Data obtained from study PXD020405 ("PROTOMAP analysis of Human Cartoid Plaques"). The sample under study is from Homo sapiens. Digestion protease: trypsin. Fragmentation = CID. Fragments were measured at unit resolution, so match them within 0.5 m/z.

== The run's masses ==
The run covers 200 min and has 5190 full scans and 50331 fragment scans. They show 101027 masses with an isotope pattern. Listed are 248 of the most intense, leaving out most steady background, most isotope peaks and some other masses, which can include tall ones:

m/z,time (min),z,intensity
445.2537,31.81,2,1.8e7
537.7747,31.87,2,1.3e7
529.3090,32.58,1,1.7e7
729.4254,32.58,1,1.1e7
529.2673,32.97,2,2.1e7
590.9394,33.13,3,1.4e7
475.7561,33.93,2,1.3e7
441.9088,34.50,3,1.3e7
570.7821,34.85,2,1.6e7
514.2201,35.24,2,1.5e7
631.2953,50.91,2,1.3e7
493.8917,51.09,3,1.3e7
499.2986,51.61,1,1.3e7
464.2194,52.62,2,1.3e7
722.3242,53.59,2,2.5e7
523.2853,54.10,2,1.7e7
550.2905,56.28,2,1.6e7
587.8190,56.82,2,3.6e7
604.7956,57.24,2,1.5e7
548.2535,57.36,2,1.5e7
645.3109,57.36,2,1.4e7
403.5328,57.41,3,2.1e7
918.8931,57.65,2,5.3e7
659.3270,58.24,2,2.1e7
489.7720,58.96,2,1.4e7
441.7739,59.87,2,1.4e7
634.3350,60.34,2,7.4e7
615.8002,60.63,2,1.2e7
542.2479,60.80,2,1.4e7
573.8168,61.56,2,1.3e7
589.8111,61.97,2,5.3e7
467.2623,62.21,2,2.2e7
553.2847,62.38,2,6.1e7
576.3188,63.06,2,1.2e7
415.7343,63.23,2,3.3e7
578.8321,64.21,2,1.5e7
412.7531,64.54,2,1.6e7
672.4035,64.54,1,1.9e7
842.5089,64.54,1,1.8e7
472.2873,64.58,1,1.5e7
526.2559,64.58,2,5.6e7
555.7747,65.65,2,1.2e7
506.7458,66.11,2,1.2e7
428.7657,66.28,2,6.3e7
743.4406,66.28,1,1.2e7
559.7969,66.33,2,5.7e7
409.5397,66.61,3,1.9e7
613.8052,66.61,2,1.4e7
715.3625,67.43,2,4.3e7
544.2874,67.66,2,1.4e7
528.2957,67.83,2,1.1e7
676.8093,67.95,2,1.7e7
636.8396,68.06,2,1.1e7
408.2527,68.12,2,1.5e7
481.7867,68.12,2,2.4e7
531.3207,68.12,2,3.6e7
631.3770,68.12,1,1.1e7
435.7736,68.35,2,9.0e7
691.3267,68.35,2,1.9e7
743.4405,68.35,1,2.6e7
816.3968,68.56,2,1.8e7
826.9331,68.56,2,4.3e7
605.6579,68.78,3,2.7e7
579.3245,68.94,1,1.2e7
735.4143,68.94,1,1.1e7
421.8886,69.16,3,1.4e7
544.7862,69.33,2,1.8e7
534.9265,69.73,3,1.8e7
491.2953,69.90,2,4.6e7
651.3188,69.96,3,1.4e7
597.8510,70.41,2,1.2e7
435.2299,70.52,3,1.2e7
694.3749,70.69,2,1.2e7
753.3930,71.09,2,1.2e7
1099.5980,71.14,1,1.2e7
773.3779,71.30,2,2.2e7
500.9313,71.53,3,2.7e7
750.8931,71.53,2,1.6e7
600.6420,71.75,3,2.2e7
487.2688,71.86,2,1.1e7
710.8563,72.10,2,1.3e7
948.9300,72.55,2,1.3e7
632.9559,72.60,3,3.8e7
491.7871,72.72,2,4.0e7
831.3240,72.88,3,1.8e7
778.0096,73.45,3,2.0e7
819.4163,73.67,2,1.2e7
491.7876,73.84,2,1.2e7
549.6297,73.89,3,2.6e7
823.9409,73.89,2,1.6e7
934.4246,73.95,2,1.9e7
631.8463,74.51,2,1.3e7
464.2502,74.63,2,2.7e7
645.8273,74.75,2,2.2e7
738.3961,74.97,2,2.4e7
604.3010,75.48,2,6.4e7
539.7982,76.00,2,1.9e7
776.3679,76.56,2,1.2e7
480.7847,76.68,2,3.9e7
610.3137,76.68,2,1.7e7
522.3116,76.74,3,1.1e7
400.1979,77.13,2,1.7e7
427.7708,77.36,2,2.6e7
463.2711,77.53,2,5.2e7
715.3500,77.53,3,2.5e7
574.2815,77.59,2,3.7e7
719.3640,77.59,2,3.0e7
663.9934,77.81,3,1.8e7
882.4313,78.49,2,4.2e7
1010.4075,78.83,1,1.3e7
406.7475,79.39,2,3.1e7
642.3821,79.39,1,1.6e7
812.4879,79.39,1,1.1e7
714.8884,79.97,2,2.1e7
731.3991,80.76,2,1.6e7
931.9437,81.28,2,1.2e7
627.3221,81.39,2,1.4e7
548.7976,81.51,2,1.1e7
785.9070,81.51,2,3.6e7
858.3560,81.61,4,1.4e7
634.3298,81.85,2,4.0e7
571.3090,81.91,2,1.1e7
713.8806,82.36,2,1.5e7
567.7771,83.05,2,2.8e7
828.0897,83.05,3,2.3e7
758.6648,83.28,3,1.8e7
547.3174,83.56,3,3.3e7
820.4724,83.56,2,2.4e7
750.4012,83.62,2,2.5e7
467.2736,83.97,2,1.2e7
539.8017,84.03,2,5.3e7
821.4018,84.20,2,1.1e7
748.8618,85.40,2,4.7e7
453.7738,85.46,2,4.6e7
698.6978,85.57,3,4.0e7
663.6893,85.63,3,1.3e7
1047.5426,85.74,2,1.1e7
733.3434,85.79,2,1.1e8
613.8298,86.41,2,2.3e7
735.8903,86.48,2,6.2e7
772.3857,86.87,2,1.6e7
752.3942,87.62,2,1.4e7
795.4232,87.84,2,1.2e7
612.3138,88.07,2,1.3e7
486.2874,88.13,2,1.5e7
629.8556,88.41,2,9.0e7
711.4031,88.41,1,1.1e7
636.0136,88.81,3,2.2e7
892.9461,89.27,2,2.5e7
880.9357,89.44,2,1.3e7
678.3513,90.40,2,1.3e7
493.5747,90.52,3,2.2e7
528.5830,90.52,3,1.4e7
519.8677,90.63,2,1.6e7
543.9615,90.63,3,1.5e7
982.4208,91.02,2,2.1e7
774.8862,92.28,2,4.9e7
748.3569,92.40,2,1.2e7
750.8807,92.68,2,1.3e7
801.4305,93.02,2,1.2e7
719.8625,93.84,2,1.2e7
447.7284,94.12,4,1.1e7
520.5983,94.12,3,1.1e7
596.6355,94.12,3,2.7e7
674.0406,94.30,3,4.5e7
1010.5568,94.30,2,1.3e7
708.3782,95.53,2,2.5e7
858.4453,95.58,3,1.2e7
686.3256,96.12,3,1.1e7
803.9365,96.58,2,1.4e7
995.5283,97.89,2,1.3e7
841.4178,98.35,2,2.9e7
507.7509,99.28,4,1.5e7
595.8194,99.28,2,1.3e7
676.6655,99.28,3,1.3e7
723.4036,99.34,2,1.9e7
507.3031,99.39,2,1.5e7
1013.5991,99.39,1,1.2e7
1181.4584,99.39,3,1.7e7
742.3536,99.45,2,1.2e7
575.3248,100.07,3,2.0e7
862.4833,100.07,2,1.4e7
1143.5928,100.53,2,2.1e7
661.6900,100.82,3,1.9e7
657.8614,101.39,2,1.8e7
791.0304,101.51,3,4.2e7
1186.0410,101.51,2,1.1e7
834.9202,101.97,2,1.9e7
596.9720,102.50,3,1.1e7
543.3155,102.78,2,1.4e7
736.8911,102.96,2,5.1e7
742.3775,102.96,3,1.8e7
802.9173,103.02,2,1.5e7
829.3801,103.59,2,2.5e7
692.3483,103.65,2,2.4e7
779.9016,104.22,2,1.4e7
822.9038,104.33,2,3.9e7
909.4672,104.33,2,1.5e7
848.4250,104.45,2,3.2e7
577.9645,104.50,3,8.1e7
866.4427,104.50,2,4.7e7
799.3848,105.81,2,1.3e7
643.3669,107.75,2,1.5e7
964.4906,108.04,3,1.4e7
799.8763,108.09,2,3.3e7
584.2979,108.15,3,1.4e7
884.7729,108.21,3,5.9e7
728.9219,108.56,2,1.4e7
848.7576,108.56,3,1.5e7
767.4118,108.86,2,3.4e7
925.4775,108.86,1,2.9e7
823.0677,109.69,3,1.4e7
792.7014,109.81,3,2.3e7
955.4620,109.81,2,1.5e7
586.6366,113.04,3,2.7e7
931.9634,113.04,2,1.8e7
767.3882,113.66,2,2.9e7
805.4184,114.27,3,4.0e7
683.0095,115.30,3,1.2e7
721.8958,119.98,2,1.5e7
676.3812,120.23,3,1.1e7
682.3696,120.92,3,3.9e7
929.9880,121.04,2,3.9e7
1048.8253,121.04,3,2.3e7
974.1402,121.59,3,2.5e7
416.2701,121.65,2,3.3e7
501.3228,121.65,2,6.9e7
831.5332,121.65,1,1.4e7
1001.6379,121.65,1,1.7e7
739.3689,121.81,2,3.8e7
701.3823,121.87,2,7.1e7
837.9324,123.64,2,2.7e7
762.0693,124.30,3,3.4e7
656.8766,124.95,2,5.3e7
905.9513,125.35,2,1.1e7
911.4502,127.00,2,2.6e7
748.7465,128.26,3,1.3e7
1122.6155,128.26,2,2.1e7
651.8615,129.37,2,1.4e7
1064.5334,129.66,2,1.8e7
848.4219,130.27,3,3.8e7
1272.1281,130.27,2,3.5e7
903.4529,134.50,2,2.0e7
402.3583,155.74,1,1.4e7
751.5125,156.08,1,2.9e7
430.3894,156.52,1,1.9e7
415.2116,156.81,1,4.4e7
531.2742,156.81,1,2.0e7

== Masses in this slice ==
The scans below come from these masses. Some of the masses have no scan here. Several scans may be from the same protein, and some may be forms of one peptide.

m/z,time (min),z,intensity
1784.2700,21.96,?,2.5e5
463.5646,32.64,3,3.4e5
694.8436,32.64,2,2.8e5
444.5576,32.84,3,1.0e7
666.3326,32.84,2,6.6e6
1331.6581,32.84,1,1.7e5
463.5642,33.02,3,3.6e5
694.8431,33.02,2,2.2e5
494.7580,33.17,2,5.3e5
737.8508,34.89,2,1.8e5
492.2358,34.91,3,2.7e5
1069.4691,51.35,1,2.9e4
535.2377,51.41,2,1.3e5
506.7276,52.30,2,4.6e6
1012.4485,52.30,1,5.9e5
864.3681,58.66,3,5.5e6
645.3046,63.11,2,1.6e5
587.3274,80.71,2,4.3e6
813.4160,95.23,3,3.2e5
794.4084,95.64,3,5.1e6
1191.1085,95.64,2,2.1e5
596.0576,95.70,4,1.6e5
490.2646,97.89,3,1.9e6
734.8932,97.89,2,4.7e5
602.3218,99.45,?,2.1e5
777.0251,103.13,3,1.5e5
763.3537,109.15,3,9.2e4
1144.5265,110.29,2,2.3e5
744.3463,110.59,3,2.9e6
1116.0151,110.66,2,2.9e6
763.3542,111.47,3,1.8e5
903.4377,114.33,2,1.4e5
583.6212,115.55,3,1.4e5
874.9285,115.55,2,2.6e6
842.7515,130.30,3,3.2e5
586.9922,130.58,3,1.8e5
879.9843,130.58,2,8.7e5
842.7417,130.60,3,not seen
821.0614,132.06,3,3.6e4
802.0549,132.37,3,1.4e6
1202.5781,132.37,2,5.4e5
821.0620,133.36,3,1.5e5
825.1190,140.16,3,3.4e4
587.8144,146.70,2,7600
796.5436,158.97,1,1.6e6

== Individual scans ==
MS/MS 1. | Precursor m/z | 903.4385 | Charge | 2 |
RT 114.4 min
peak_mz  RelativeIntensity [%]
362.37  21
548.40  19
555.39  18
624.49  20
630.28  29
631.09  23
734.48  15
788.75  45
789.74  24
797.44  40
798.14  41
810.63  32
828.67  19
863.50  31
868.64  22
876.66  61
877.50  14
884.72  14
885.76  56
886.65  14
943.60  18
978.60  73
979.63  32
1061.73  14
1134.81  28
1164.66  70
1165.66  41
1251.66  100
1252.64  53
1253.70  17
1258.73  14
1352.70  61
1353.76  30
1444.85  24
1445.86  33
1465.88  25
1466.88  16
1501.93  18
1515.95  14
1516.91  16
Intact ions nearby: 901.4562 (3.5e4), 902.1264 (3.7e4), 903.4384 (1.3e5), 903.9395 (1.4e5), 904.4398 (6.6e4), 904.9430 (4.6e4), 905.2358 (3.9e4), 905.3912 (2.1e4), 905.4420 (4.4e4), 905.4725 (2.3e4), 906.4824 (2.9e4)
Interpreted peaks: -
Sequence: unassigned

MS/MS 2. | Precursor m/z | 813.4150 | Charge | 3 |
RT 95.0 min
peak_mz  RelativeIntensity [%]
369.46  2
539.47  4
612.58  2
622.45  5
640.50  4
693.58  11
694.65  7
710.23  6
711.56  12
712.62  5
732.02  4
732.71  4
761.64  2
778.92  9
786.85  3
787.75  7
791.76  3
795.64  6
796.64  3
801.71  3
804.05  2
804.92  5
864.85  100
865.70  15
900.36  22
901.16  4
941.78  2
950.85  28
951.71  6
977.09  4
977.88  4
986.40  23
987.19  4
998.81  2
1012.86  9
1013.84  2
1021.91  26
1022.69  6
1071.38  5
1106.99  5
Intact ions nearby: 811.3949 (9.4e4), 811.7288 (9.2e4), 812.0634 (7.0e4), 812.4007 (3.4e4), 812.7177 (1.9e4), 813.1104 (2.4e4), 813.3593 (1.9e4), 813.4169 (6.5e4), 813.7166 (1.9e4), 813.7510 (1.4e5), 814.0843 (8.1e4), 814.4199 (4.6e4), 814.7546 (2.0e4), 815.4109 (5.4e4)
Interpreted peaks: 864.85 y14++ | 900.36 y15++ +A | 950.85 y16++ +T | 986.40 y17++ +A | 1021.91 y18++ +A | 539.47 b6+ | 640.50 b7+ +T | 711.56 b8+ +A | 622.45 b7-H2O+ | 693.58 b8-H2O+ | 1012.86 y18-H2O++ or y18-NH3++ | 712.62 b8+ isotope
Sequence: LLAVAATAPPDAPNREEVFD(+57.02)ER
Chance of being right: 0.10
Lower-ranked matches: LLAVAATAPPDAPNRE(+57.02)EVFDER (0.10); LLAVAATAPPDAPNREE(+57.02)VFDER (0.10); LLAVAATAPPDAPNREEVFDE(+57.02)R (0.10); something else (0.60)

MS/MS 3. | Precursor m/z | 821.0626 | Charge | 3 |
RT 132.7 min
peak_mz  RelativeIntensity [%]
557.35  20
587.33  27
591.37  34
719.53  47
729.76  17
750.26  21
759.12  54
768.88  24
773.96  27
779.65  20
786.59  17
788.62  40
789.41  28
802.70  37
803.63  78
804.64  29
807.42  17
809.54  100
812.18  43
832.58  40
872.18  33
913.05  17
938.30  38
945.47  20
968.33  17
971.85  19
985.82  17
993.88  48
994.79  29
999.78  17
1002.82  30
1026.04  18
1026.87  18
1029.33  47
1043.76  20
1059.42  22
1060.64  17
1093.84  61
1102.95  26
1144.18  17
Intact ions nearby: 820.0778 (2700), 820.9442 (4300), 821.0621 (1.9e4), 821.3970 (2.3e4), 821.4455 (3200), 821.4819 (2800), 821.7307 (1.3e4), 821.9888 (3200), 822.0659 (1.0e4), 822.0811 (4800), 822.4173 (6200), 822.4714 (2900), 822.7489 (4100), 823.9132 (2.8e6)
Interpreted peaks: 591.37 y4+ | 719.53 y5+ +Q | 832.58 y6+ +L | 945.47 y7+ +L | 773.96 y12++ | 938.30 y15++ +SQL | 1002.82 y16++ +E | 1059.42 y17++ +L | 1102.95 y18++ +S | 587.33 b6+ | 1043.76 b10+ | 759.12 b14++ | 872.18 b16++ +LL | 1029.33 b18++ +QE(+57.02) | 1093.84 b19++ +E | 1144.18 b20++ +T | 750.26 b14-H2O++
Sequence: DAASLESQLQDTQELLQE(+57.02)ETR
Chance of being right: 0.55
Lower-ranked matches: DAASLESQLQDTQELLQEE(+57.02)TR (0.20); something else (0.25)

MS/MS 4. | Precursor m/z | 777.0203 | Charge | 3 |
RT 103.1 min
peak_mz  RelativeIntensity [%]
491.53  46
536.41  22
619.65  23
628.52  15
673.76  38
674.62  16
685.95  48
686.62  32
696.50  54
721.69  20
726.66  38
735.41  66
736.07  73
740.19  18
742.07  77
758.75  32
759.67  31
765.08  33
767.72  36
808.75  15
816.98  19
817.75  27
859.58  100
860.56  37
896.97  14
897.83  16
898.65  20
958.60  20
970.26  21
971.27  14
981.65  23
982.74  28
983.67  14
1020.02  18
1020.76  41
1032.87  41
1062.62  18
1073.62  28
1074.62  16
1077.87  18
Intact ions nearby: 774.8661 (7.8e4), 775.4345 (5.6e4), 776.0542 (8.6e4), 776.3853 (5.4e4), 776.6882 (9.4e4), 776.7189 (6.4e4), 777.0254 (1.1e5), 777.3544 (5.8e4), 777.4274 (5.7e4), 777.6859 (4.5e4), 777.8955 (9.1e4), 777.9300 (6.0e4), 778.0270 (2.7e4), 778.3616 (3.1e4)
Interpreted peaks: 536.41 y4+ | 696.50 y5+ +C(+57.02) | 859.58 y6+ +Y | 958.60 y7+ +V | 1073.62 y8+ +D | 1032.87 y17++ | 628.52 b11++ | 685.95 b12++ +D | 735.41 b13++ +V | 816.98 b14++ +Y | 896.97 b15++ +C(+57.02) | 1020.02 b17++ +FV | 1077.87 b18++ +D | 860.56 y6+ isotope | 1074.62 y8+ isotope
Sequence: TYGVRPSTETYDVYC(+57.02)FVDR via the M+1 peak
Chance of being right: 0.70
Lower-ranked matches: TYGVR(+0.98)PSTETYDVYC(+57.02)FVDR (0.10); TYGVRPSTETYDVYC(+57.02)FVDR(+0.98) (0.05); something else (0.15)

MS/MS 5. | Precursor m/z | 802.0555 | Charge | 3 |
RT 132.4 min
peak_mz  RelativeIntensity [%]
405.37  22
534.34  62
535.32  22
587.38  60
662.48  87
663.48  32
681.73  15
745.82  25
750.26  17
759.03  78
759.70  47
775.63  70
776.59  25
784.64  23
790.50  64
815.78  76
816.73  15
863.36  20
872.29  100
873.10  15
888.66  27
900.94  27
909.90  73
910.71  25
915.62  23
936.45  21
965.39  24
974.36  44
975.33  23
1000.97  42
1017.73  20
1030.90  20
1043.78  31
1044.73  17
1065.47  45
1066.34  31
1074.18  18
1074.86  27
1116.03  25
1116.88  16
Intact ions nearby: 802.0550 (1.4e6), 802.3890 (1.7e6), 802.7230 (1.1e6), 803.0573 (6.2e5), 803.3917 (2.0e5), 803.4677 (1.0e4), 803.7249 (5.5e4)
Interpreted peaks: 405.37 y3+ +ETR | 534.34 y4+ +E | 662.48 y5+ +Q | 775.63 y6+ +L | 888.66 y7+ +L | 1017.73 y8+ +E | 681.73 y11++ +DTQ | 745.82 y12++ +Q | 909.90 y15++ +SQL | 974.36 y16++ +E | 1030.90 y17++ +L | 1074.18 y18++ +S | 587.38 b6+ | 915.62 b9+ +SQL | 1043.78 b10+ +Q | 759.03 b14++ | 815.78 b15++ +L | 872.29 b16++ +L | 936.45 b17++ +Q | 1000.97 b18++ +E | 1065.47 b19++ +E | 784.64 b8-H2O+ | 750.26 b14-H2O++ | 863.36 b16-H2O++ | 535.32 y4+ isotope | 663.48 y5+ isotope | 776.59 y6+ isotope | 1044.73 b10+ isotope
Sequence: DAASLESQLQDTQELLQEETR
Chance of being right: 0.99
Lower-ranked matches: none

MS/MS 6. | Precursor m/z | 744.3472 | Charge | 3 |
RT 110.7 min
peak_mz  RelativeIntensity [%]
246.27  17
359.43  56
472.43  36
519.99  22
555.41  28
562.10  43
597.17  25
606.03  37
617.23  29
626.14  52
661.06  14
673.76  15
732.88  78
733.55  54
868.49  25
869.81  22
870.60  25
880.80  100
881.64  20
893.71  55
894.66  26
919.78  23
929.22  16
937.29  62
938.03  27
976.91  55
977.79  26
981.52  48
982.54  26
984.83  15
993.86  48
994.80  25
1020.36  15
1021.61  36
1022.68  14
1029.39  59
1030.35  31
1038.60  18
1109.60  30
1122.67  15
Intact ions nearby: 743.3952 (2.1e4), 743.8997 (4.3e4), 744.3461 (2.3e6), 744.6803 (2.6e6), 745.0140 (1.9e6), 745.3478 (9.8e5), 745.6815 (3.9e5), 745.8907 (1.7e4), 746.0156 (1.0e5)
Interpreted peaks: 246.27 y2+ +AR | 359.43 y3+ +L | 472.43 y4+ +I | 733.55 y6+ +NF | 893.71 y7+ +C(+57.02) | 1021.61 y8+ +Q | 1122.67 y9+ +T | 562.10 y9++ | 626.14 y11++ +GA | 868.49 b7+ | 981.52 b8+ +I | 1038.60 b9+ +G | 519.99 b9++ | 1109.60 b10+ +A | 555.41 b10++ | 606.03 b11++ +T | 880.80 b15++ | 937.29 b16++ +I | 993.86 b17++ +L | 1029.39 b18++ +A | 919.78 y16-H2O++ | 661.06 b12-H2O++ | 894.66 y7+ isotope | 982.54 b8+ isotope | 1022.68 y8+ isotope
Sequence: TC(+57.02)NVDYDIGATQC(+57.02)NFILAR
Chance of being right: 0.99
Lower-ranked matches: none

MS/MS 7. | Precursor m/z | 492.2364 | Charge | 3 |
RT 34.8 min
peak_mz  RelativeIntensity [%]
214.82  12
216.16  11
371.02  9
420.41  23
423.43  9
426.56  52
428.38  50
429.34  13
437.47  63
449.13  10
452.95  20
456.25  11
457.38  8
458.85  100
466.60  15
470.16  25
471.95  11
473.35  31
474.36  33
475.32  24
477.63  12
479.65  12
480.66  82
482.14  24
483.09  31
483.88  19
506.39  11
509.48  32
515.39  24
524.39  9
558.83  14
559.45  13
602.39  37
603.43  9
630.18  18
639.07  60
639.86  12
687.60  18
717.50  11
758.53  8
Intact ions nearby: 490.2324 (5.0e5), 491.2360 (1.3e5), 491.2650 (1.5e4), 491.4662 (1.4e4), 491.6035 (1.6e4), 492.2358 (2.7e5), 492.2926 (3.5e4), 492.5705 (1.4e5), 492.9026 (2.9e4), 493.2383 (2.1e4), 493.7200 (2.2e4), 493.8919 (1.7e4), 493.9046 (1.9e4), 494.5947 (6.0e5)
Interpreted peaks: 428.38 y4+ | 214.82 y4++ | 515.39 y5+ +S | 602.39 y6+ +S | 717.50 y7+ +D | 423.43 y8++ +K | 509.48 y10++ +GD | 558.83 y11++ +V | 639.07 y12++ +C(+57.02) | 426.56 y12+++ | 687.60 y13++ +P | 458.85 y13+++ | 758.53 b7+ | 437.47 b8++ +D | 524.39 b10++ +SS | 471.95 b9-H2O++ or y9-H2O++ | 480.66 b9++ or y9++ | 429.34 y4+ isotope | 603.43 y6+ isotope
Sequence: TPC(+57.02)VGDKDSSPGVR
Chance of being right: 0.99
Lower-ranked matches: none

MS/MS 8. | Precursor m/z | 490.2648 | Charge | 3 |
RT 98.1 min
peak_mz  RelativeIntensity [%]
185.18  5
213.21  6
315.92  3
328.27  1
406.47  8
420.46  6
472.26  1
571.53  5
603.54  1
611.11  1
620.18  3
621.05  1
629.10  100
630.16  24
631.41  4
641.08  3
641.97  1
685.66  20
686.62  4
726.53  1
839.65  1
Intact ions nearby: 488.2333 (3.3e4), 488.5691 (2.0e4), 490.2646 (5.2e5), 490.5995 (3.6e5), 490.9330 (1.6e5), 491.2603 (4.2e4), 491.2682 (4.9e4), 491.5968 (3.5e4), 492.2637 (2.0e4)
Interpreted peaks: 315.92 y6++ | 571.53 y10++ | 629.10 y11++ +D | 685.66 y12++ +L | 213.21 b2+ +VL | 328.27 b3+ +D | 185.18 a2+
Sequence: VLDFHNLPDGITK
Chance of being right: 0.99
Lower-ranked matches: none

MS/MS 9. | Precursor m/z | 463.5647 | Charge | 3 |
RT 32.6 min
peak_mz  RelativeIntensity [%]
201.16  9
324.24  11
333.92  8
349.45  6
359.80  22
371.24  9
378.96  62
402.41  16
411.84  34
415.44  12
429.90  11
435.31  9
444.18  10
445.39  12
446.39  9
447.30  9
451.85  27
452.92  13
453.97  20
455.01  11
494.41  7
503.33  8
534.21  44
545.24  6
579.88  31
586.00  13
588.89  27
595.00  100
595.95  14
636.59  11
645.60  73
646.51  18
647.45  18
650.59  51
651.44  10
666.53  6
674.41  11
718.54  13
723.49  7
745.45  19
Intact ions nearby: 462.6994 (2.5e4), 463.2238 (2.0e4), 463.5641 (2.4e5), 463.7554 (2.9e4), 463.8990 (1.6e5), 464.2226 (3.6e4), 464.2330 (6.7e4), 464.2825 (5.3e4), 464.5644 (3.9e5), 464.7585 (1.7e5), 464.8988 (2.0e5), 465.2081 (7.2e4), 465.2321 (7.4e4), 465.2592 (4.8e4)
Interpreted peaks: 402.41 y4+ | 503.33 y5+ +T | 595.00 y11++ | 645.60 y12++ +T | 201.16 b2+ +VT | 444.18 b8++ | 494.41 b9++ +T | 333.92 y6++ or b6++
Sequence: VTAHAE(+57.02)GYTPSAK
Chance of being right: 0.30
Lower-ranked matches: VTAH(+57.02)AEGYTPSAK (0.30); something else (0.40)

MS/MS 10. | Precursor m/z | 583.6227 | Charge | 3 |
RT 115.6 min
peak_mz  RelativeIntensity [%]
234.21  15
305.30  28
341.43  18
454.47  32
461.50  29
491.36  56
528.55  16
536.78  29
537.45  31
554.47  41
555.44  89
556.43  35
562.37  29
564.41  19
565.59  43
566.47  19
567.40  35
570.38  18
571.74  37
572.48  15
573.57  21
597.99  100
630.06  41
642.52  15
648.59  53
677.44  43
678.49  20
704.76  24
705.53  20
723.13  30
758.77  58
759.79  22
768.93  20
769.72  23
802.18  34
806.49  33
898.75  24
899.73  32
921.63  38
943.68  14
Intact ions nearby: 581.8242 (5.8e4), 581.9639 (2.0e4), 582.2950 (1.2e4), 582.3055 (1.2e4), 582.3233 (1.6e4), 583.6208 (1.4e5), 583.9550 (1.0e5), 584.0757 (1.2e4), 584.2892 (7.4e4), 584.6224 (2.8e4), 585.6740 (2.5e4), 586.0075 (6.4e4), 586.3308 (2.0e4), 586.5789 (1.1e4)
Interpreted peaks: 234.21 y2+ +SK | 305.30 y3+ +A | 491.36 y4+ +W | 562.37 y5+ +A | 677.44 y6+ +D | 806.49 y7+ +E | 921.63 y8+ +D | 461.50 y8++ | 554.47 y9++ +W | 597.99 y10++ +S | 648.59 y11++ +T | 704.76 y12++ +L | 768.93 y13++ +Q | 341.43 b3+ +VLQ | 454.47 b4+ +L | 555.44 b5+ +T | 642.52 b6+ +S | 943.68 b8+ +WD | 536.78 b9++ +E | 630.06 b11++ +DA | 723.13 b12++ +W | 758.77 b13++ +A | 802.18 b14++ +S | 556.43 b5+ isotope | 678.49 y6+ isotope
Sequence: VLQLTSWDEDAWASK
Chance of being right: 0.99
Lower-ranked matches: none

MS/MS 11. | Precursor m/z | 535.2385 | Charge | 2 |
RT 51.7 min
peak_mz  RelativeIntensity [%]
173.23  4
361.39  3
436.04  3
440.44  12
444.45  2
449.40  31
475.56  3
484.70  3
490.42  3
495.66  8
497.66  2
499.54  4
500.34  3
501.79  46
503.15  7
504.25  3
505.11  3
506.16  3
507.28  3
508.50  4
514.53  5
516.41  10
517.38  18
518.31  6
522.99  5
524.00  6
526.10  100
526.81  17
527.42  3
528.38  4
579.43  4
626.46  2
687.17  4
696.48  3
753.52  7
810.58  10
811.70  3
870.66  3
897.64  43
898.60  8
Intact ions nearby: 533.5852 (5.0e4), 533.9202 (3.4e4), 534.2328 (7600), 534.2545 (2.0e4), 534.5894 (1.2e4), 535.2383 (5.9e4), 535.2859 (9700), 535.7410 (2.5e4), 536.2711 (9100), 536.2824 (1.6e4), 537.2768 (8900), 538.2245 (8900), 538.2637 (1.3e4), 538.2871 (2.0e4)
Interpreted peaks: 361.39 y2+ +WR | 696.48 y4+ +D(+57.02)Y | 753.52 y5+ +G | 810.58 y6+ +G | 897.64 y7+ +S | 449.40 y7++ | 173.23 b2+ +TA | 440.44 y7-H2O++ | 528.38 b6-H2O+ | 526.10 precursor-H2O++ | 811.70 y6+ isotope | 898.60 y7+ isotope
Sequence: TASGGD(+57.02)YWR
Chance of being right: 0.90
Lower-ranked matches: none

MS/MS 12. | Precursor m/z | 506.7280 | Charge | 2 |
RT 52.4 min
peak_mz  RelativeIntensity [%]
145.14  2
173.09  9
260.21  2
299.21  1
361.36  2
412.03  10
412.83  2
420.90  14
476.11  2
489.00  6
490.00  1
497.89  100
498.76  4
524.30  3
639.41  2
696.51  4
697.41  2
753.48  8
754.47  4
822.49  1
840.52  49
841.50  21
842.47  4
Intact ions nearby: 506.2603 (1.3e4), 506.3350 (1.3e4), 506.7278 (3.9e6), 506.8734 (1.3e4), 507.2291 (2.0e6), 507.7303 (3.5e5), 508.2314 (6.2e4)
Against scan 11, this peptide measures about 57.02 Da lighter. Shared peaks include that scan's b2+ and y2+. Moved by the same mass, divided by the ion's charge: that scan's y4+ to 639.41, y5+ to 696.51, y6+ to 753.48, y7+ to 840.52, y7++ to 420.90.
Interpreted peaks: 361.36 y2+ +WR | 524.30 y3+ +Y | 639.41 y4+ +D | 696.51 y5+ +G | 753.48 y6+ +G | 840.52 y7+ +S | 420.90 y7++ | 173.09 b2+ +TA | 260.21 b3+ +S | 822.49 y7-H2O+ | 412.03 y7-H2O++ | 299.21 b4-H2O+ | 497.89 precursor-H2O++ | 697.41 y5+ isotope | 754.47 y6+ isotope | 841.50 y7+ isotope
Sequence: TASGGDYWR
Chance of being right: 0.99
Lower-ranked matches: none

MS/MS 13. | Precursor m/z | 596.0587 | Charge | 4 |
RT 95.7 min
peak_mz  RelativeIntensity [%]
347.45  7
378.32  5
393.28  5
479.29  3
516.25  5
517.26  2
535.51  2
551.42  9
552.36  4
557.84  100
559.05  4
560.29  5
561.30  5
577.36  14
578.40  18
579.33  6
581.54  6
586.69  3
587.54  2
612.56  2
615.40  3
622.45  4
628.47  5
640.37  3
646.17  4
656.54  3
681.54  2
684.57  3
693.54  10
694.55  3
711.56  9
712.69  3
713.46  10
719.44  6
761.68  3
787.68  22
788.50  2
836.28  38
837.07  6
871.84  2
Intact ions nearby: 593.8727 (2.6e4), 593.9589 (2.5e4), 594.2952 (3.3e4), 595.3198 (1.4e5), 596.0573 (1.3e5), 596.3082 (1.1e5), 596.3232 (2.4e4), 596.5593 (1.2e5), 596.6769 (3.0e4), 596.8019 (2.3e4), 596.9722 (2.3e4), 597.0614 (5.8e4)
Interpreted peaks: 681.54 y11++ | 787.68 y13++ +PD | 836.28 y14++ +P | 557.84 y14+++ | 640.37 b7+ | 711.56 b8+ +A | 693.54 b8-H2O+ | 713.46 y20-H2O+++ or y20-NH3+++ | 694.55 b8-H2O+ isotope | 712.69 b8+ isotope
Sequence: LLAVAATAPPDAPNREEVFDER
Chance of being right: 0.90
Lower-ranked matches: none

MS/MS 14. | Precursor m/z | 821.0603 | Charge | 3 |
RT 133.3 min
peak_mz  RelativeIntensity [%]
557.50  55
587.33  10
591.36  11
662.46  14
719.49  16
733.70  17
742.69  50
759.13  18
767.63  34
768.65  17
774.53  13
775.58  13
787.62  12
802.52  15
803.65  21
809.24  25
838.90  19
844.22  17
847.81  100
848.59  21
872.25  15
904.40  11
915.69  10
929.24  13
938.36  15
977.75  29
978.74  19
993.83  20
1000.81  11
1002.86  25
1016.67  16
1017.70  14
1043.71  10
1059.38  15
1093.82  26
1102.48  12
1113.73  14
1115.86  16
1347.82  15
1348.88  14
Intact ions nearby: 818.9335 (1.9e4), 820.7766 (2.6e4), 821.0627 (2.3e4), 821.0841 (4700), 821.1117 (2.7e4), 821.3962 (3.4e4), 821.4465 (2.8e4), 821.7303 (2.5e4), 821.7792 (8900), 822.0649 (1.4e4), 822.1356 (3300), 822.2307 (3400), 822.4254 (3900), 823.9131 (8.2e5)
Interpreted peaks: 662.46 y5+ | 775.58 y6+ +L | 938.36 y15++ | 1002.86 y16++ +E | 1059.38 y17++ +L | 1102.48 y18++ +S | 587.33 b6+ | 802.52 b8+ +SQ | 787.62 b14++ | 844.22 b15++ +L | 1093.82 b19++ or y18-H2O++
Sequence: DAASLESQLQD(+57.02)TQELLQEETR
Chance of being right: 0.50
Lower-ranked matches: DAASLESQLQDTQELLQEE(+57.02)TR (0.10); DAASLESQLQDTQE(+57.02)LLQEETR (0.05); DAASLESQLQDTQELLQE(+57.02)ETR (0.05); something else (0.30)

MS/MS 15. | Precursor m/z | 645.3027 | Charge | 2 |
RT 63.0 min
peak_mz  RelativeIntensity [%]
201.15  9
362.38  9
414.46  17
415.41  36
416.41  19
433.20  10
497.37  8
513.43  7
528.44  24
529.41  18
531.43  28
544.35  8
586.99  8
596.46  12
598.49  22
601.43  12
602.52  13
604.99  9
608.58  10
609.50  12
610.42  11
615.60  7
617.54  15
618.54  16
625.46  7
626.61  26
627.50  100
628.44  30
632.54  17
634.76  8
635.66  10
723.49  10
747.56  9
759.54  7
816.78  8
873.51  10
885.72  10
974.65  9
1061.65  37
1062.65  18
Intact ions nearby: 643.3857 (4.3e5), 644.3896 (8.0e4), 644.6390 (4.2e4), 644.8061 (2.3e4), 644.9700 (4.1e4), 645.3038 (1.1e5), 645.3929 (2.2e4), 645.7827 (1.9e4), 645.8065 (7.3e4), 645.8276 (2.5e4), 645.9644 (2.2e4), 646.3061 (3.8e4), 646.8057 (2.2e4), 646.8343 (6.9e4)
Interpreted peaks: 362.38 y3+ +SQK | 433.20 y4+ +A | 596.46 y5+ +Y | 759.54 y6+ +Y | 873.51 y7+ +N | 974.65 y8+ +T | 1061.65 y9+ +S | 531.43 b5+ | 415.41 y4-H2O+ | 513.43 b5-H2O+ | 201.15 a2+ | 1062.65 y9+ isotope
Sequence: DISTNYYASQK
Chance of being right: 0.99
Lower-ranked matches: none

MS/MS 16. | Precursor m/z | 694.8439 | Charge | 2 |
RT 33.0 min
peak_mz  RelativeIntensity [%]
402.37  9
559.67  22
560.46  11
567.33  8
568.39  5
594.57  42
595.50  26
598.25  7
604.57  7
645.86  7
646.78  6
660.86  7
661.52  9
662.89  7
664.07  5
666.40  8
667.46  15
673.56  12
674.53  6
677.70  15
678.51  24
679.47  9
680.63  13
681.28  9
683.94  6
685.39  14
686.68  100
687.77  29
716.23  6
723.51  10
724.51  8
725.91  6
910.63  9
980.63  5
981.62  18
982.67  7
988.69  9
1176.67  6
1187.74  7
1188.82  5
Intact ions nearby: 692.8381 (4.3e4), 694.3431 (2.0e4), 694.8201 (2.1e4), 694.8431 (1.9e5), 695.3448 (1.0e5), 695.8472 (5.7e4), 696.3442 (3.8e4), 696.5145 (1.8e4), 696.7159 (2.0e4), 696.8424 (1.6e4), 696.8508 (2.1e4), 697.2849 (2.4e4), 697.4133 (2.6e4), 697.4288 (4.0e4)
Interpreted peaks: 402.37 y4+ | 723.51 y7+ +GYT | 980.63 y9+ +AE(+57.02) | 559.67 y10++ +H | 594.57 y11++ +A | 666.40 b6+ or y6+
Sequence: VTAHAE(+57.02)GYTPSAK
Chance of being right: 0.55
Lower-ranked matches: VTAH(+57.02)AEGYTPSAK (0.05); something else (0.40)

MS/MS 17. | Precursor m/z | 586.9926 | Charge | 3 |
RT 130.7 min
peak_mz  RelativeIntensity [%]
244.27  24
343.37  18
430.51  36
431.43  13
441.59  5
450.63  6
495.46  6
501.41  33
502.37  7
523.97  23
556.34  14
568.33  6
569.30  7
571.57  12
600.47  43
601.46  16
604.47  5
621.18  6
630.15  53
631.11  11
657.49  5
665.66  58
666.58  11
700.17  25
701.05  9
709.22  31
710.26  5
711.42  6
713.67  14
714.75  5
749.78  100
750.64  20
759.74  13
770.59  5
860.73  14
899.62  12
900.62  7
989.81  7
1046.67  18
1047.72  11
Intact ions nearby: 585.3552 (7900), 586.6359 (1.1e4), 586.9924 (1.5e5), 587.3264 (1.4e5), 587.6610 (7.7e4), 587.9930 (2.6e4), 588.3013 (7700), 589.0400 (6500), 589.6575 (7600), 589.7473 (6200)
Interpreted peaks: 244.27 y2+ +PK | 343.37 y3+ +V | 430.51 y4+ +S | 501.41 y5+ +A | 600.47 y6+ +V | 713.67 y7+ +L | 860.73 y8+ +F | 989.81 y9+ +E | 495.46 y9++ | 759.74 y14++ | 556.34 b5+ | 657.49 b6+ +T | 770.59 b7+ +L | 899.62 b8+ +E | 450.63 b8++ | 1046.67 b9+ +F | 523.97 b9++ | 630.15 b11++ +LV | 665.66 b12++ +A | 709.22 b13++ +S | 441.59 b8-H2O++ | 571.57 b10-H2O++ | 621.18 b11-H2O++ | 700.17 b13-H2O++ | 749.78 b14-H2O++ | 431.43 y4+ isotope | 502.37 y5+ isotope | 601.46 y6+ isotope | 714.75 y7+ isotope | 900.62 b8+ isotope | 1047.72 b9+ isotope
Sequence: LQEGQTLEFLVASVPK
Chance of being right: 0.99
Lower-ranked matches: none

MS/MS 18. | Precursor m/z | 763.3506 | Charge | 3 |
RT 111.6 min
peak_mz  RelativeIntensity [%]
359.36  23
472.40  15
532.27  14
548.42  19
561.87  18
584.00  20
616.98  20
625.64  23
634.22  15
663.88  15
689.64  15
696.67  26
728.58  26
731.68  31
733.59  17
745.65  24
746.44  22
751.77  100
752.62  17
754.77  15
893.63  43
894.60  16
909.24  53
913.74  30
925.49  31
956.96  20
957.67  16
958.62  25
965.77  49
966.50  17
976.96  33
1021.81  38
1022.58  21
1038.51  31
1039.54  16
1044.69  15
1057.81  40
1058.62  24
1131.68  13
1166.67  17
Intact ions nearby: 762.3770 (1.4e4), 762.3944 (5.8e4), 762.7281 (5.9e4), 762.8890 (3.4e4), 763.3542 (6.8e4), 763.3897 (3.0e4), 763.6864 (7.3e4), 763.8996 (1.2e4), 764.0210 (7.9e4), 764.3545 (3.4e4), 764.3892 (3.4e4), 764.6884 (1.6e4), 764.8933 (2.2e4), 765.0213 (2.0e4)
Interpreted peaks: 359.36 y3+ +LAR | 472.40 y4+ +I | 733.59 y6+ +NF | 893.63 y7+ +C(+57.02) | 561.87 y9++ +TQ | 925.49 b7+ | 1038.51 b8+ +I | 548.42 b9++ +G | 1166.67 b10+ +A | 584.00 b10++ | 909.24 b15++ | 965.77 b16++ +I | 1057.81 b18++ +LA | 616.98 y11-H2O++ | 689.64 b12-H2O++ | 1021.81 y8+ or b17++ | 894.60 y7+ isotope | 1039.54 b8+ isotope
Sequence: TC(+57.02)NVD(+57.02)YDIGATQC(+57.02)NFILAR
Chance of being right: 0.25
Lower-ranked matches: TC(+57.02)NVDYD(+57.02)IGATQC(+57.02)NFILAR (0.25); (+57.02)-TC(+57.02)NVDYDIGATQC(+57.02)NFILAR (0.20); something else (0.30)

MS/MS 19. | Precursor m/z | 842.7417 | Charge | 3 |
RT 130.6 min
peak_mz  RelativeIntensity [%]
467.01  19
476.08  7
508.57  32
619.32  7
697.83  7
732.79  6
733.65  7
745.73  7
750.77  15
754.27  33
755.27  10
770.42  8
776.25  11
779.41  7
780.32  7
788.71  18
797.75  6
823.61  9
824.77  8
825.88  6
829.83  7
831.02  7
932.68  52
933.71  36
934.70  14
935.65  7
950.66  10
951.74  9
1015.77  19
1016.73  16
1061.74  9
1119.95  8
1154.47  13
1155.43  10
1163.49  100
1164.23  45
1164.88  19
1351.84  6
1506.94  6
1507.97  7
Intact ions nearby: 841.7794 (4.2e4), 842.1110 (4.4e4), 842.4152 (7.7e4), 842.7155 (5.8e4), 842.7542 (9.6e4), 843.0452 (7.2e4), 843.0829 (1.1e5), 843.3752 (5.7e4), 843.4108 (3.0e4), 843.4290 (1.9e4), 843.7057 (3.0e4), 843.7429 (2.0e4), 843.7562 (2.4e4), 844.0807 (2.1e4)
Interpreted peaks: -
Sequence: none found

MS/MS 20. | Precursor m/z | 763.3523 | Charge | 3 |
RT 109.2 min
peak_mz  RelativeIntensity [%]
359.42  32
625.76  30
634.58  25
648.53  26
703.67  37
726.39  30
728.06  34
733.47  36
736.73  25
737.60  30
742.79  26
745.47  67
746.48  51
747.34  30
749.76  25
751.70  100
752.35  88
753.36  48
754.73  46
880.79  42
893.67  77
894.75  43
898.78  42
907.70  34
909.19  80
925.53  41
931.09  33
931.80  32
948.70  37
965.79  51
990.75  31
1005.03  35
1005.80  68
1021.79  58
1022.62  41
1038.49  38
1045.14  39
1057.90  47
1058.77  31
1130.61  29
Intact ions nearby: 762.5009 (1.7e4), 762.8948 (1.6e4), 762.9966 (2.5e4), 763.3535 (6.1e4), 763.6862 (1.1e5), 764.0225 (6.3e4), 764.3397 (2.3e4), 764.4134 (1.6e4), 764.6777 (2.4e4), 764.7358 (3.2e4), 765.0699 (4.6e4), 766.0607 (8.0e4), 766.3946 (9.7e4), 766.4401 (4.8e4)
Interpreted peaks: 359.42 y3+ +LAR | 733.47 y6+ +NFI | 893.67 y7+ +C(+57.02) | 1021.79 y8+ +Q | 907.70 y15++ | 925.53 b7+ | 1038.49 b8+ +I | 634.58 b11++ +GAT | 909.19 b15++ | 965.79 b16++ +I | 1057.90 b18++ +LA | 625.76 y11++ or b11-H2O++ | 894.75 y7+ isotope | 1022.62 y8+ isotope
Sequence: TC(+57.02)NVDYD(+57.02)IGATQC(+57.02)NFILAR
Chance of being right: 0.20
Lower-ranked matches: TC(+57.02)NVD(+57.02)YDIGATQC(+57.02)NFILAR (0.10); (+57.02)-TC(+57.02)NVDYDIGATQC(+57.02)NFILAR (0.10); something else (0.60)

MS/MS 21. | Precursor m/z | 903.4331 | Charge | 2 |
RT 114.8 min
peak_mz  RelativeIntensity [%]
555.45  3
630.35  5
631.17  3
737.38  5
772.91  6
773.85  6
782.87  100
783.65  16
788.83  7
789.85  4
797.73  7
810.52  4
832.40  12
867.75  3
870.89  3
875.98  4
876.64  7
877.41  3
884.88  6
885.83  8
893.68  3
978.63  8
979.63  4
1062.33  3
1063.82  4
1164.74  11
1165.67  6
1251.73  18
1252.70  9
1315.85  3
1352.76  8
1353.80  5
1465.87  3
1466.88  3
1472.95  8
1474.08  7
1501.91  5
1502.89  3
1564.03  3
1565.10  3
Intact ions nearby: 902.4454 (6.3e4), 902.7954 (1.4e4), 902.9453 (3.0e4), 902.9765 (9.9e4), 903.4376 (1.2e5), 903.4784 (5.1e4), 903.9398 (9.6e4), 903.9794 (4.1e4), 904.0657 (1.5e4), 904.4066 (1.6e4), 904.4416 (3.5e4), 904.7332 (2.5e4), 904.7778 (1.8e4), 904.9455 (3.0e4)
Interpreted peaks: 978.63 y8+ | 1164.74 y9+ +W | 1251.73 y10+ +S | 1352.76 y11+ +T | 1465.87 y12+ +L | 797.73 y13++ +Q | 555.45 b5+ | 1315.85 b11+ | 1501.91 b12+ +W | 979.63 y8+ isotope | 1165.67 y9+ isotope | 1252.70 y10+ isotope | 1353.80 y11+ isotope | 1466.88 y12+ isotope | 1502.89 b12+ isotope
Sequence: VLQLTSWD(+57.02)EDAWASK
Chance of being right: 0.15
Lower-ranked matches: VLQLTSWDED(+57.02)AWASK (0.15); VLQLTSWDE(+57.02)DAWASK (0.10); something else (0.60)

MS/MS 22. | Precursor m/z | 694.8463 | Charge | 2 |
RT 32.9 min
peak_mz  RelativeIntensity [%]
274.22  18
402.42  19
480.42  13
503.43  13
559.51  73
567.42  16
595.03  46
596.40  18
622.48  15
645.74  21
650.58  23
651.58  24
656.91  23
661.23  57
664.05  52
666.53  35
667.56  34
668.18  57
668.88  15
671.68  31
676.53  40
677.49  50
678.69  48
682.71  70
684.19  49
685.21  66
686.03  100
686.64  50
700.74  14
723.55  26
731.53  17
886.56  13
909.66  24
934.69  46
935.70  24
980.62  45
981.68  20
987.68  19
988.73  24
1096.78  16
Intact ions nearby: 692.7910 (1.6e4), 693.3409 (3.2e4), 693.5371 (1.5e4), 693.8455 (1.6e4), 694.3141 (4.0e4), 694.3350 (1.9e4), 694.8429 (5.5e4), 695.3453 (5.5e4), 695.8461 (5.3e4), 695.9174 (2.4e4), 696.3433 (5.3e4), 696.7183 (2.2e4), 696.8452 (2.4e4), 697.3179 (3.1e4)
Interpreted peaks: 402.42 y4+ | 503.43 y5+ +T | 666.53 y6+ +Y | 909.66 y8+ +E(+57.02)G | 980.62 y9+ +A | 559.51 y10++ +H | 595.03 y11++ +A | 645.74 y12++ +T | 480.42 b5+ | 886.56 b8+ +E(+57.02)GY | 987.68 b9+ +T | 723.55 y7+ or b7+ | 686.03 precursor-H2O++ | 981.68 y9+ isotope
Sequence: VTAHAE(+57.02)GYTPSAK
Chance of being right: 0.75
Lower-ranked matches: something else (0.25)

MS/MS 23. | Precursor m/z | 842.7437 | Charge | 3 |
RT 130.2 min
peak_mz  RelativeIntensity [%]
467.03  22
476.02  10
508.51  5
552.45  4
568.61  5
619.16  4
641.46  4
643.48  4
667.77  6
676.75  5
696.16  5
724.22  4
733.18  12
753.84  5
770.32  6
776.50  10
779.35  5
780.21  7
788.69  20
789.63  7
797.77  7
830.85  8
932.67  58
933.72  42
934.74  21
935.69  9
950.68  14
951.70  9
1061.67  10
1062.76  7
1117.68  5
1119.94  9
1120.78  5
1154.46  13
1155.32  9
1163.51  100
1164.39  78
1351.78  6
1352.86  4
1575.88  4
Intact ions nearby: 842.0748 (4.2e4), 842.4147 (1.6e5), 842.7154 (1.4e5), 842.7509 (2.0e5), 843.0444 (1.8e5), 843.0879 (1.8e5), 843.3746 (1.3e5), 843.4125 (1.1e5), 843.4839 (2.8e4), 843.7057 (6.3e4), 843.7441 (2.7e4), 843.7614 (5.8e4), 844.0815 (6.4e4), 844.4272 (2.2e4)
Interpreted peaks: -
Sequence: none found

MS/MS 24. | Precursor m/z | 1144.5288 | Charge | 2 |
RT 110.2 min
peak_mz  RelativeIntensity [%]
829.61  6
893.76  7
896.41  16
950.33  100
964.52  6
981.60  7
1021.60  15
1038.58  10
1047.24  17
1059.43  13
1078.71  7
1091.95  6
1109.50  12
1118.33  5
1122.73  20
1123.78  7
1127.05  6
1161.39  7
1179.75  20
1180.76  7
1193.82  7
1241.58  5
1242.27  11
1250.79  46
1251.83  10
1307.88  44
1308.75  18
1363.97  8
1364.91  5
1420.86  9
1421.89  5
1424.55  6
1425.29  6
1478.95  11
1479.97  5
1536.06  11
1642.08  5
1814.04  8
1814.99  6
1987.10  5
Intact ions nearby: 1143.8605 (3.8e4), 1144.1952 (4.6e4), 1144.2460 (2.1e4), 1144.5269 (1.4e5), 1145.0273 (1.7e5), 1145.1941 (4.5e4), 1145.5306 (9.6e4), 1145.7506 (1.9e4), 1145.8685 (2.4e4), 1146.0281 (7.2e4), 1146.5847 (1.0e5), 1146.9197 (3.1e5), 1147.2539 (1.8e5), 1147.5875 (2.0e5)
Interpreted peaks: -
Sequence: no reliable match

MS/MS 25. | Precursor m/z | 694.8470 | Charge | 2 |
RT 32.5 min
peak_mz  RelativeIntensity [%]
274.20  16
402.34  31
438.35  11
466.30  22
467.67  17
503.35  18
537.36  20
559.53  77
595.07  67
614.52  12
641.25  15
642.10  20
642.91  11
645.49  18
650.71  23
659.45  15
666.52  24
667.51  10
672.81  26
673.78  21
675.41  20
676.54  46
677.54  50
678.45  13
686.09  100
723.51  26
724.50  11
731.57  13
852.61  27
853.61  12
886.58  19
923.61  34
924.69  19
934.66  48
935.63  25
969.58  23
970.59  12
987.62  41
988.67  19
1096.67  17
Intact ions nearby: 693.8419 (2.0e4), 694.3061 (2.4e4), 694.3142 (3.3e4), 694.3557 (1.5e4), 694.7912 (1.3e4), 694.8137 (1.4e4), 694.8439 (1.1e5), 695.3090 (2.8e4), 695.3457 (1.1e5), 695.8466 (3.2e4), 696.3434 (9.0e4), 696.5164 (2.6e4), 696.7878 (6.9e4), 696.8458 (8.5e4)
Interpreted peaks: 402.34 y4+ | 503.35 y5+ +T | 852.61 y8+ +EGY | 923.61 y9+ +A | 559.53 y10++ +H(+57.02) | 595.07 y11++ +A | 645.49 y12++ +T | 466.30 b4+ | 537.36 b5+ +A | 886.58 b8+ +EGY | 987.62 b9+ +T | 969.58 b9-H2O+ | 438.35 a4+ | 666.52 y6+ or b6+ | 723.51 y7+ or b7+ | 686.09 precursor-H2O++ | 853.61 y8+ isotope | 924.69 y9+ isotope | 970.59 b9-H2O+ isotope | 988.67 b9+ isotope
Sequence: VTAH(+57.02)AEGYTPSAK
Chance of being right: 0.90
Lower-ranked matches: none

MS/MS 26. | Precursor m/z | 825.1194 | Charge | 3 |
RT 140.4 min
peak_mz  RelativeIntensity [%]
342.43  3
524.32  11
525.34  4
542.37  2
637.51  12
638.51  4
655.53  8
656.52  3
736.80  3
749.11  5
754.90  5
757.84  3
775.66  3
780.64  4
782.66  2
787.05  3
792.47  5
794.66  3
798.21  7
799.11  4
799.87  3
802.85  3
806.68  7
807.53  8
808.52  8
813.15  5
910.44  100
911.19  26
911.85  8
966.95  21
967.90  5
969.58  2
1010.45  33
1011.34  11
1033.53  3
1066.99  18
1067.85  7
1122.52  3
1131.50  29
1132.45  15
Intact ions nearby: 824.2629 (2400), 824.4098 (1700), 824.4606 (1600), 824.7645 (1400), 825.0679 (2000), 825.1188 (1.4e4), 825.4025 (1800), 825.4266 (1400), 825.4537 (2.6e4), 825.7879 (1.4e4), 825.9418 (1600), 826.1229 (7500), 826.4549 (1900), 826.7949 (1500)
Interpreted peaks: 1122.52 y10+ | 782.66 y14++ | 966.95 y18++ | 1010.45 y19++ +S | 1066.99 y20++ +L | 1131.50 y21++ +E | 542.37 b5+ | 655.53 b6+ +I | 524.32 b5-H2O+ | 637.51 b6-H2O+ | 910.44 b9+ or y17++ | 525.34 b5-H2O+ isotope | 638.51 b6-H2O+ isotope | 656.52 b6+ isotope
Sequence: VLELSIPASAEQIQHLAGAIAE(+57.02)R
Chance of being right: 0.15
Lower-ranked matches: VLELSIPASAEQIQH(+57.02)LAGAIAER (0.15); something else (0.70)

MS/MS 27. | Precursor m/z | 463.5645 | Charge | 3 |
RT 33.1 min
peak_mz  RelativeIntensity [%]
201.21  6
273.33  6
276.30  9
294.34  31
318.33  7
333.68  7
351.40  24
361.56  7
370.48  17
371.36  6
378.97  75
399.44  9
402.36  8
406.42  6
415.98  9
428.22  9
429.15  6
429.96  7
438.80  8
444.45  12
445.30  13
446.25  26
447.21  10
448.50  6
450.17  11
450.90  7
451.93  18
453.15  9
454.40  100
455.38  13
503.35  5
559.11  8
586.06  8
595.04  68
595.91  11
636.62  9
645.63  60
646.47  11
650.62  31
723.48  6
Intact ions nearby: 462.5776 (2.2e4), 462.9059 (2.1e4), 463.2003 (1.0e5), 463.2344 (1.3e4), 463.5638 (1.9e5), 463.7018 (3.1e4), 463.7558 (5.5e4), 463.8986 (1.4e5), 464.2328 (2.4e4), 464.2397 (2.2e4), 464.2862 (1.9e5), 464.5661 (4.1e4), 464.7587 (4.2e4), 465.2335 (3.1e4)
Interpreted peaks: 402.36 y4+ | 503.35 y5+ +T | 595.04 y11++ | 645.63 y12++ +T | 446.25 y8-H2O++
Sequence: VTAHAE(+57.02)GYTPSAK
Chance of being right: 0.35
Lower-ranked matches: VTAH(+57.02)AEGYTPSAK (0.35); something else (0.30)

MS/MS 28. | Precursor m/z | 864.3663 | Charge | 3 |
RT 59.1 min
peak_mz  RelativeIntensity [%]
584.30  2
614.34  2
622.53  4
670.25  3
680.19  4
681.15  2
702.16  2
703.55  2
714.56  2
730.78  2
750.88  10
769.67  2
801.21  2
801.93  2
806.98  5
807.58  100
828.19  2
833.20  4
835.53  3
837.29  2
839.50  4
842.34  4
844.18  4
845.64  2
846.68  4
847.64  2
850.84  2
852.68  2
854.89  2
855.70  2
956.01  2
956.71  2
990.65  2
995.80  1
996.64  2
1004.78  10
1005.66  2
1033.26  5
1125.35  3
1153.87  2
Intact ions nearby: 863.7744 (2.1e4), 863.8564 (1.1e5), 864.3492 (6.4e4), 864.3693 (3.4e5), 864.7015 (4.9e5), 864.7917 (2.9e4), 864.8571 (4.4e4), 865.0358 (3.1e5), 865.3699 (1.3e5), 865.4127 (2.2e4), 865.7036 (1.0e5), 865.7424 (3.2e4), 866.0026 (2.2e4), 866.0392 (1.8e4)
Interpreted peaks: 614.34 y6+ | 622.53 y12++ | 1004.78 y20++ | 1125.35 y23++ +PSG | 584.30 b7+ | 703.55 b16++
Sequence: GDP(+15.99)GPSGPP(+15.99)GPP(+15.99)GDDGERGDDGEVGPR
Chance of being right: 0.35
Lower-ranked matches: something else (0.65)

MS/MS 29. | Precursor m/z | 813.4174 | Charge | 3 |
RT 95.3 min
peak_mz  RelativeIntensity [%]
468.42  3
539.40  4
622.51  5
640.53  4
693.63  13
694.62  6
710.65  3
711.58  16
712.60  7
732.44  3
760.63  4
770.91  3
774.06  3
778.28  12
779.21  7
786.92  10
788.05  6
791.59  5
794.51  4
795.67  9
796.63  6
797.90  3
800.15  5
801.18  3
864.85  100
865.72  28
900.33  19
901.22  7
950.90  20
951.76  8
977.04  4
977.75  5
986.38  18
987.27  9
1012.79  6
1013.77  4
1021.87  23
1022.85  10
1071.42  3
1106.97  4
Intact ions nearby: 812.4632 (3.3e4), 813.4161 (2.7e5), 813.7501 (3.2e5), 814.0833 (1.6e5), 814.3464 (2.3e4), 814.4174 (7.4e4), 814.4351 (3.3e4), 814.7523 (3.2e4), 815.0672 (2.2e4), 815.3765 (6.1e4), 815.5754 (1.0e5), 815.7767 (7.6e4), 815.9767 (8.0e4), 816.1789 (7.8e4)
Interpreted peaks: -
Sequence: no peptide assigned

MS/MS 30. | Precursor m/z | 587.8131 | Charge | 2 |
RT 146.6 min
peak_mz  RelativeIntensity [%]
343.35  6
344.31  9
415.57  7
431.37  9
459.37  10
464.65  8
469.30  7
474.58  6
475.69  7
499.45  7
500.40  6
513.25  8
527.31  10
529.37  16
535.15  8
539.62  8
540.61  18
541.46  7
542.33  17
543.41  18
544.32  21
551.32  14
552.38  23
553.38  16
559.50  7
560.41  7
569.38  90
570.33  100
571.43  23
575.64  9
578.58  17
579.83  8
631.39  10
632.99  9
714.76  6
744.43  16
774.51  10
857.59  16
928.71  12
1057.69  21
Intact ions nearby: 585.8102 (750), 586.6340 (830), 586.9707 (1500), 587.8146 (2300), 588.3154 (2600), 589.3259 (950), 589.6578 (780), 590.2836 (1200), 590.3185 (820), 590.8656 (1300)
Interpreted peaks: 431.37 y3+ +RQK | 544.32 b4+ | 744.43 b6+ +SL | 527.31 b4-NH3+ | 631.39 y5+ or b5+
Sequence: EREESLRQK
Chance of being right: 0.65
Lower-ranked matches: something else (0.35)

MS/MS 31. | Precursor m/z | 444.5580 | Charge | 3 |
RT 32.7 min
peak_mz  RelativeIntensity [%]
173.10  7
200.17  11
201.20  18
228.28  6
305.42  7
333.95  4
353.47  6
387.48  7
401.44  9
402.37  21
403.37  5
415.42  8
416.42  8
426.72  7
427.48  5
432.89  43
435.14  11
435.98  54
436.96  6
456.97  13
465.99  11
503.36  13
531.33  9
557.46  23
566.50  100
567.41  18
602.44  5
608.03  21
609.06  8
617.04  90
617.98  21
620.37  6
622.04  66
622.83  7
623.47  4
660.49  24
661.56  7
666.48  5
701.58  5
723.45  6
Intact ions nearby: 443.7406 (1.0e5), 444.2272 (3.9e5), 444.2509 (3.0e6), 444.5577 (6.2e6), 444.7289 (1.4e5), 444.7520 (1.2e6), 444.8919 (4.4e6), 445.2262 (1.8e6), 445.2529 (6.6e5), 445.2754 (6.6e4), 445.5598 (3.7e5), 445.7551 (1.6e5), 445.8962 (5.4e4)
Compared with scan 25, this peptide measures about 57.03 Da lighter. Recurring here: that scan's y4+ and y5+. Shifted by that mass, divided by the ion's charge: that scan's y11++ to 566.50, y12++ to 617.04.
Interpreted peaks: 402.37 y4+ | 503.36 y5+ +T | 723.45 y7+ +GY | 426.72 y8++ +E | 566.50 y11++ +AHA | 617.04 y12++ +T | 201.20 b2+ +VT | 415.42 b8++ | 465.99 b9++ +T | 200.17 y2-H2O+ | 608.03 y12-H2O++ | 456.97 b9-H2O++ | 173.10 a2+ | 403.37 y4+ isotope
Sequence: VTAHAEGYTPSAK
Chance of being right: 0.99
Lower-ranked matches: none

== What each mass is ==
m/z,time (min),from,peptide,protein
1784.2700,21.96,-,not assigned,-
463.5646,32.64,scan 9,VTAHAE(+57.02)GYTPSAK (only a guess),"AEBP1, if the peptide is right"
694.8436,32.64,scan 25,VTAH(+57.02)AEGYTPSAK,AEBP1
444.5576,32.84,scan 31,VTAHAEGYTPSAK,AEBP1
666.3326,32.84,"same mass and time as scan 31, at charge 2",VTAHAEGYTPSAK,AEBP1
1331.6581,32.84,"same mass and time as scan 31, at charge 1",VTAHAEGYTPSAK,AEBP1
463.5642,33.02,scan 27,VTAHAE(+57.02)GYTPSAK (only a guess),"AEBP1, if the peptide is right"
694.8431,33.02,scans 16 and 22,VTAHAE(+57.02)GYTPSAK (uncertain),"AEBP1, if the peptide is right"
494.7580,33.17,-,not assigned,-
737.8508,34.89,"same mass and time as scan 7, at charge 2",TPC(+57.02)VGDKDSSPGVR,ACAN
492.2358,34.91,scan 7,TPC(+57.02)VGDKDSSPGVR,ACAN
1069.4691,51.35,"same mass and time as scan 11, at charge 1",TASGGD(+57.02)YWR,AEBP1
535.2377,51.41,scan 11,TASGGD(+57.02)YWR,AEBP1
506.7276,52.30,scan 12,TASGGDYWR,AEBP1
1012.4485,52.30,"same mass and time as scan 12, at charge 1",TASGGDYWR,AEBP1
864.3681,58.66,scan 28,GDP(+15.99)GPSGPP(+15.99)GPP(+15.99)GDDGERGDDGEVGPR (only a guess),"COL5A1, if the peptide is right"
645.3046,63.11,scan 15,DISTNYYASQK,HSP90B1
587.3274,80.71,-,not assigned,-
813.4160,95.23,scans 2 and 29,LLAVAATAPPDAPNREEVFD(+57.02)ER (only a guess),"VCL, if the peptide is right"
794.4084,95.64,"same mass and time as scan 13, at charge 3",LLAVAATAPPDAPNREEVFDER,VCL
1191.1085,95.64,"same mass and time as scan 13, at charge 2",LLAVAATAPPDAPNREEVFDER,VCL
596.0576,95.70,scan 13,LLAVAATAPPDAPNREEVFDER,VCL
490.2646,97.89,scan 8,VLDFHNLPDGITK,COL5A1
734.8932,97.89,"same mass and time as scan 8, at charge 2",VLDFHNLPDGITK,COL5A1
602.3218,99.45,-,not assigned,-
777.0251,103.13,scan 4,TYGVRPSTETYDVYC(+57.02)FVDR via the M+1 peak (modification uncertain),ACAN
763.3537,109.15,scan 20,TC(+57.02)NVDYD(+57.02)IGATQC(+57.02)NFILAR (only a guess),"AEBP1, if the peptide is right"
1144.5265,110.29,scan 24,not assigned,-
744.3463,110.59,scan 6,TC(+57.02)NVDYDIGATQC(+57.02)NFILAR,AEBP1
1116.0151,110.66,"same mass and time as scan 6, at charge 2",TC(+57.02)NVDYDIGATQC(+57.02)NFILAR,AEBP1
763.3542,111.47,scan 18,TC(+57.02)NVD(+57.02)YDIGATQC(+57.02)NFILAR (only a guess),"AEBP1, if the peptide is right"
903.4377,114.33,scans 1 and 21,VLQLTSWD(+57.02)EDAWASK (only a guess),"VCL, if the peptide is right"
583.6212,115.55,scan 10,VLQLTSWDEDAWASK,VCL
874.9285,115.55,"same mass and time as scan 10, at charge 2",VLQLTSWDEDAWASK,VCL
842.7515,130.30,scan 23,not assigned,-
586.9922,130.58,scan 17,LQEGQTLEFLVASVPK,LAMB2
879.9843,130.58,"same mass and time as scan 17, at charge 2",LQEGQTLEFLVASVPK,LAMB2
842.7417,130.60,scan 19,not assigned,-
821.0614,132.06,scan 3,DAASLESQLQDTQELLQE(+57.02)ETR (uncertain),"MYH10, if the peptide is right"
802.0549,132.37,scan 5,DAASLESQLQDTQELLQEETR,MYH10
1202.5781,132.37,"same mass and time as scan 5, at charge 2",DAASLESQLQDTQELLQEETR,MYH10
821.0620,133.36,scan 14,DAASLESQLQD(+57.02)TQELLQEETR (only a guess),"MYH10, if the peptide is right"
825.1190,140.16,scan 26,VLELSIPASAEQIQHLAGAIAE(+57.02)R (only a guess),"LAMB2, if the peptide is right"
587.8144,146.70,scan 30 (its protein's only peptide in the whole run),EREESLRQK (uncertain),"NKAP, if the peptide is right (rests on one peptide)"
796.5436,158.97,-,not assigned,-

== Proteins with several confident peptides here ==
- Scans 4 and 7: 2 peptides of Aggrecan core protein (ACAN, P16112). These scans cover residues 543-575 of its 2530 residues.
- Scans 6, 11, 12, 25 and 31: 3 peptides of Adipocyte enhancer-binding protein 1 (AEBP1, Q8IUX7). These scans cover residues 936-944 and 953-984 of its 1158 residues. Scans 9, 16, 18, 20, 22 and 27 may belong here too.
- Scans 10 and 13: 2 peptides of Vinculin (VCL, P18206). These scans cover residues 247-261 and 608-629 of its 1134 residues. Scans 2 and 21 may belong here too.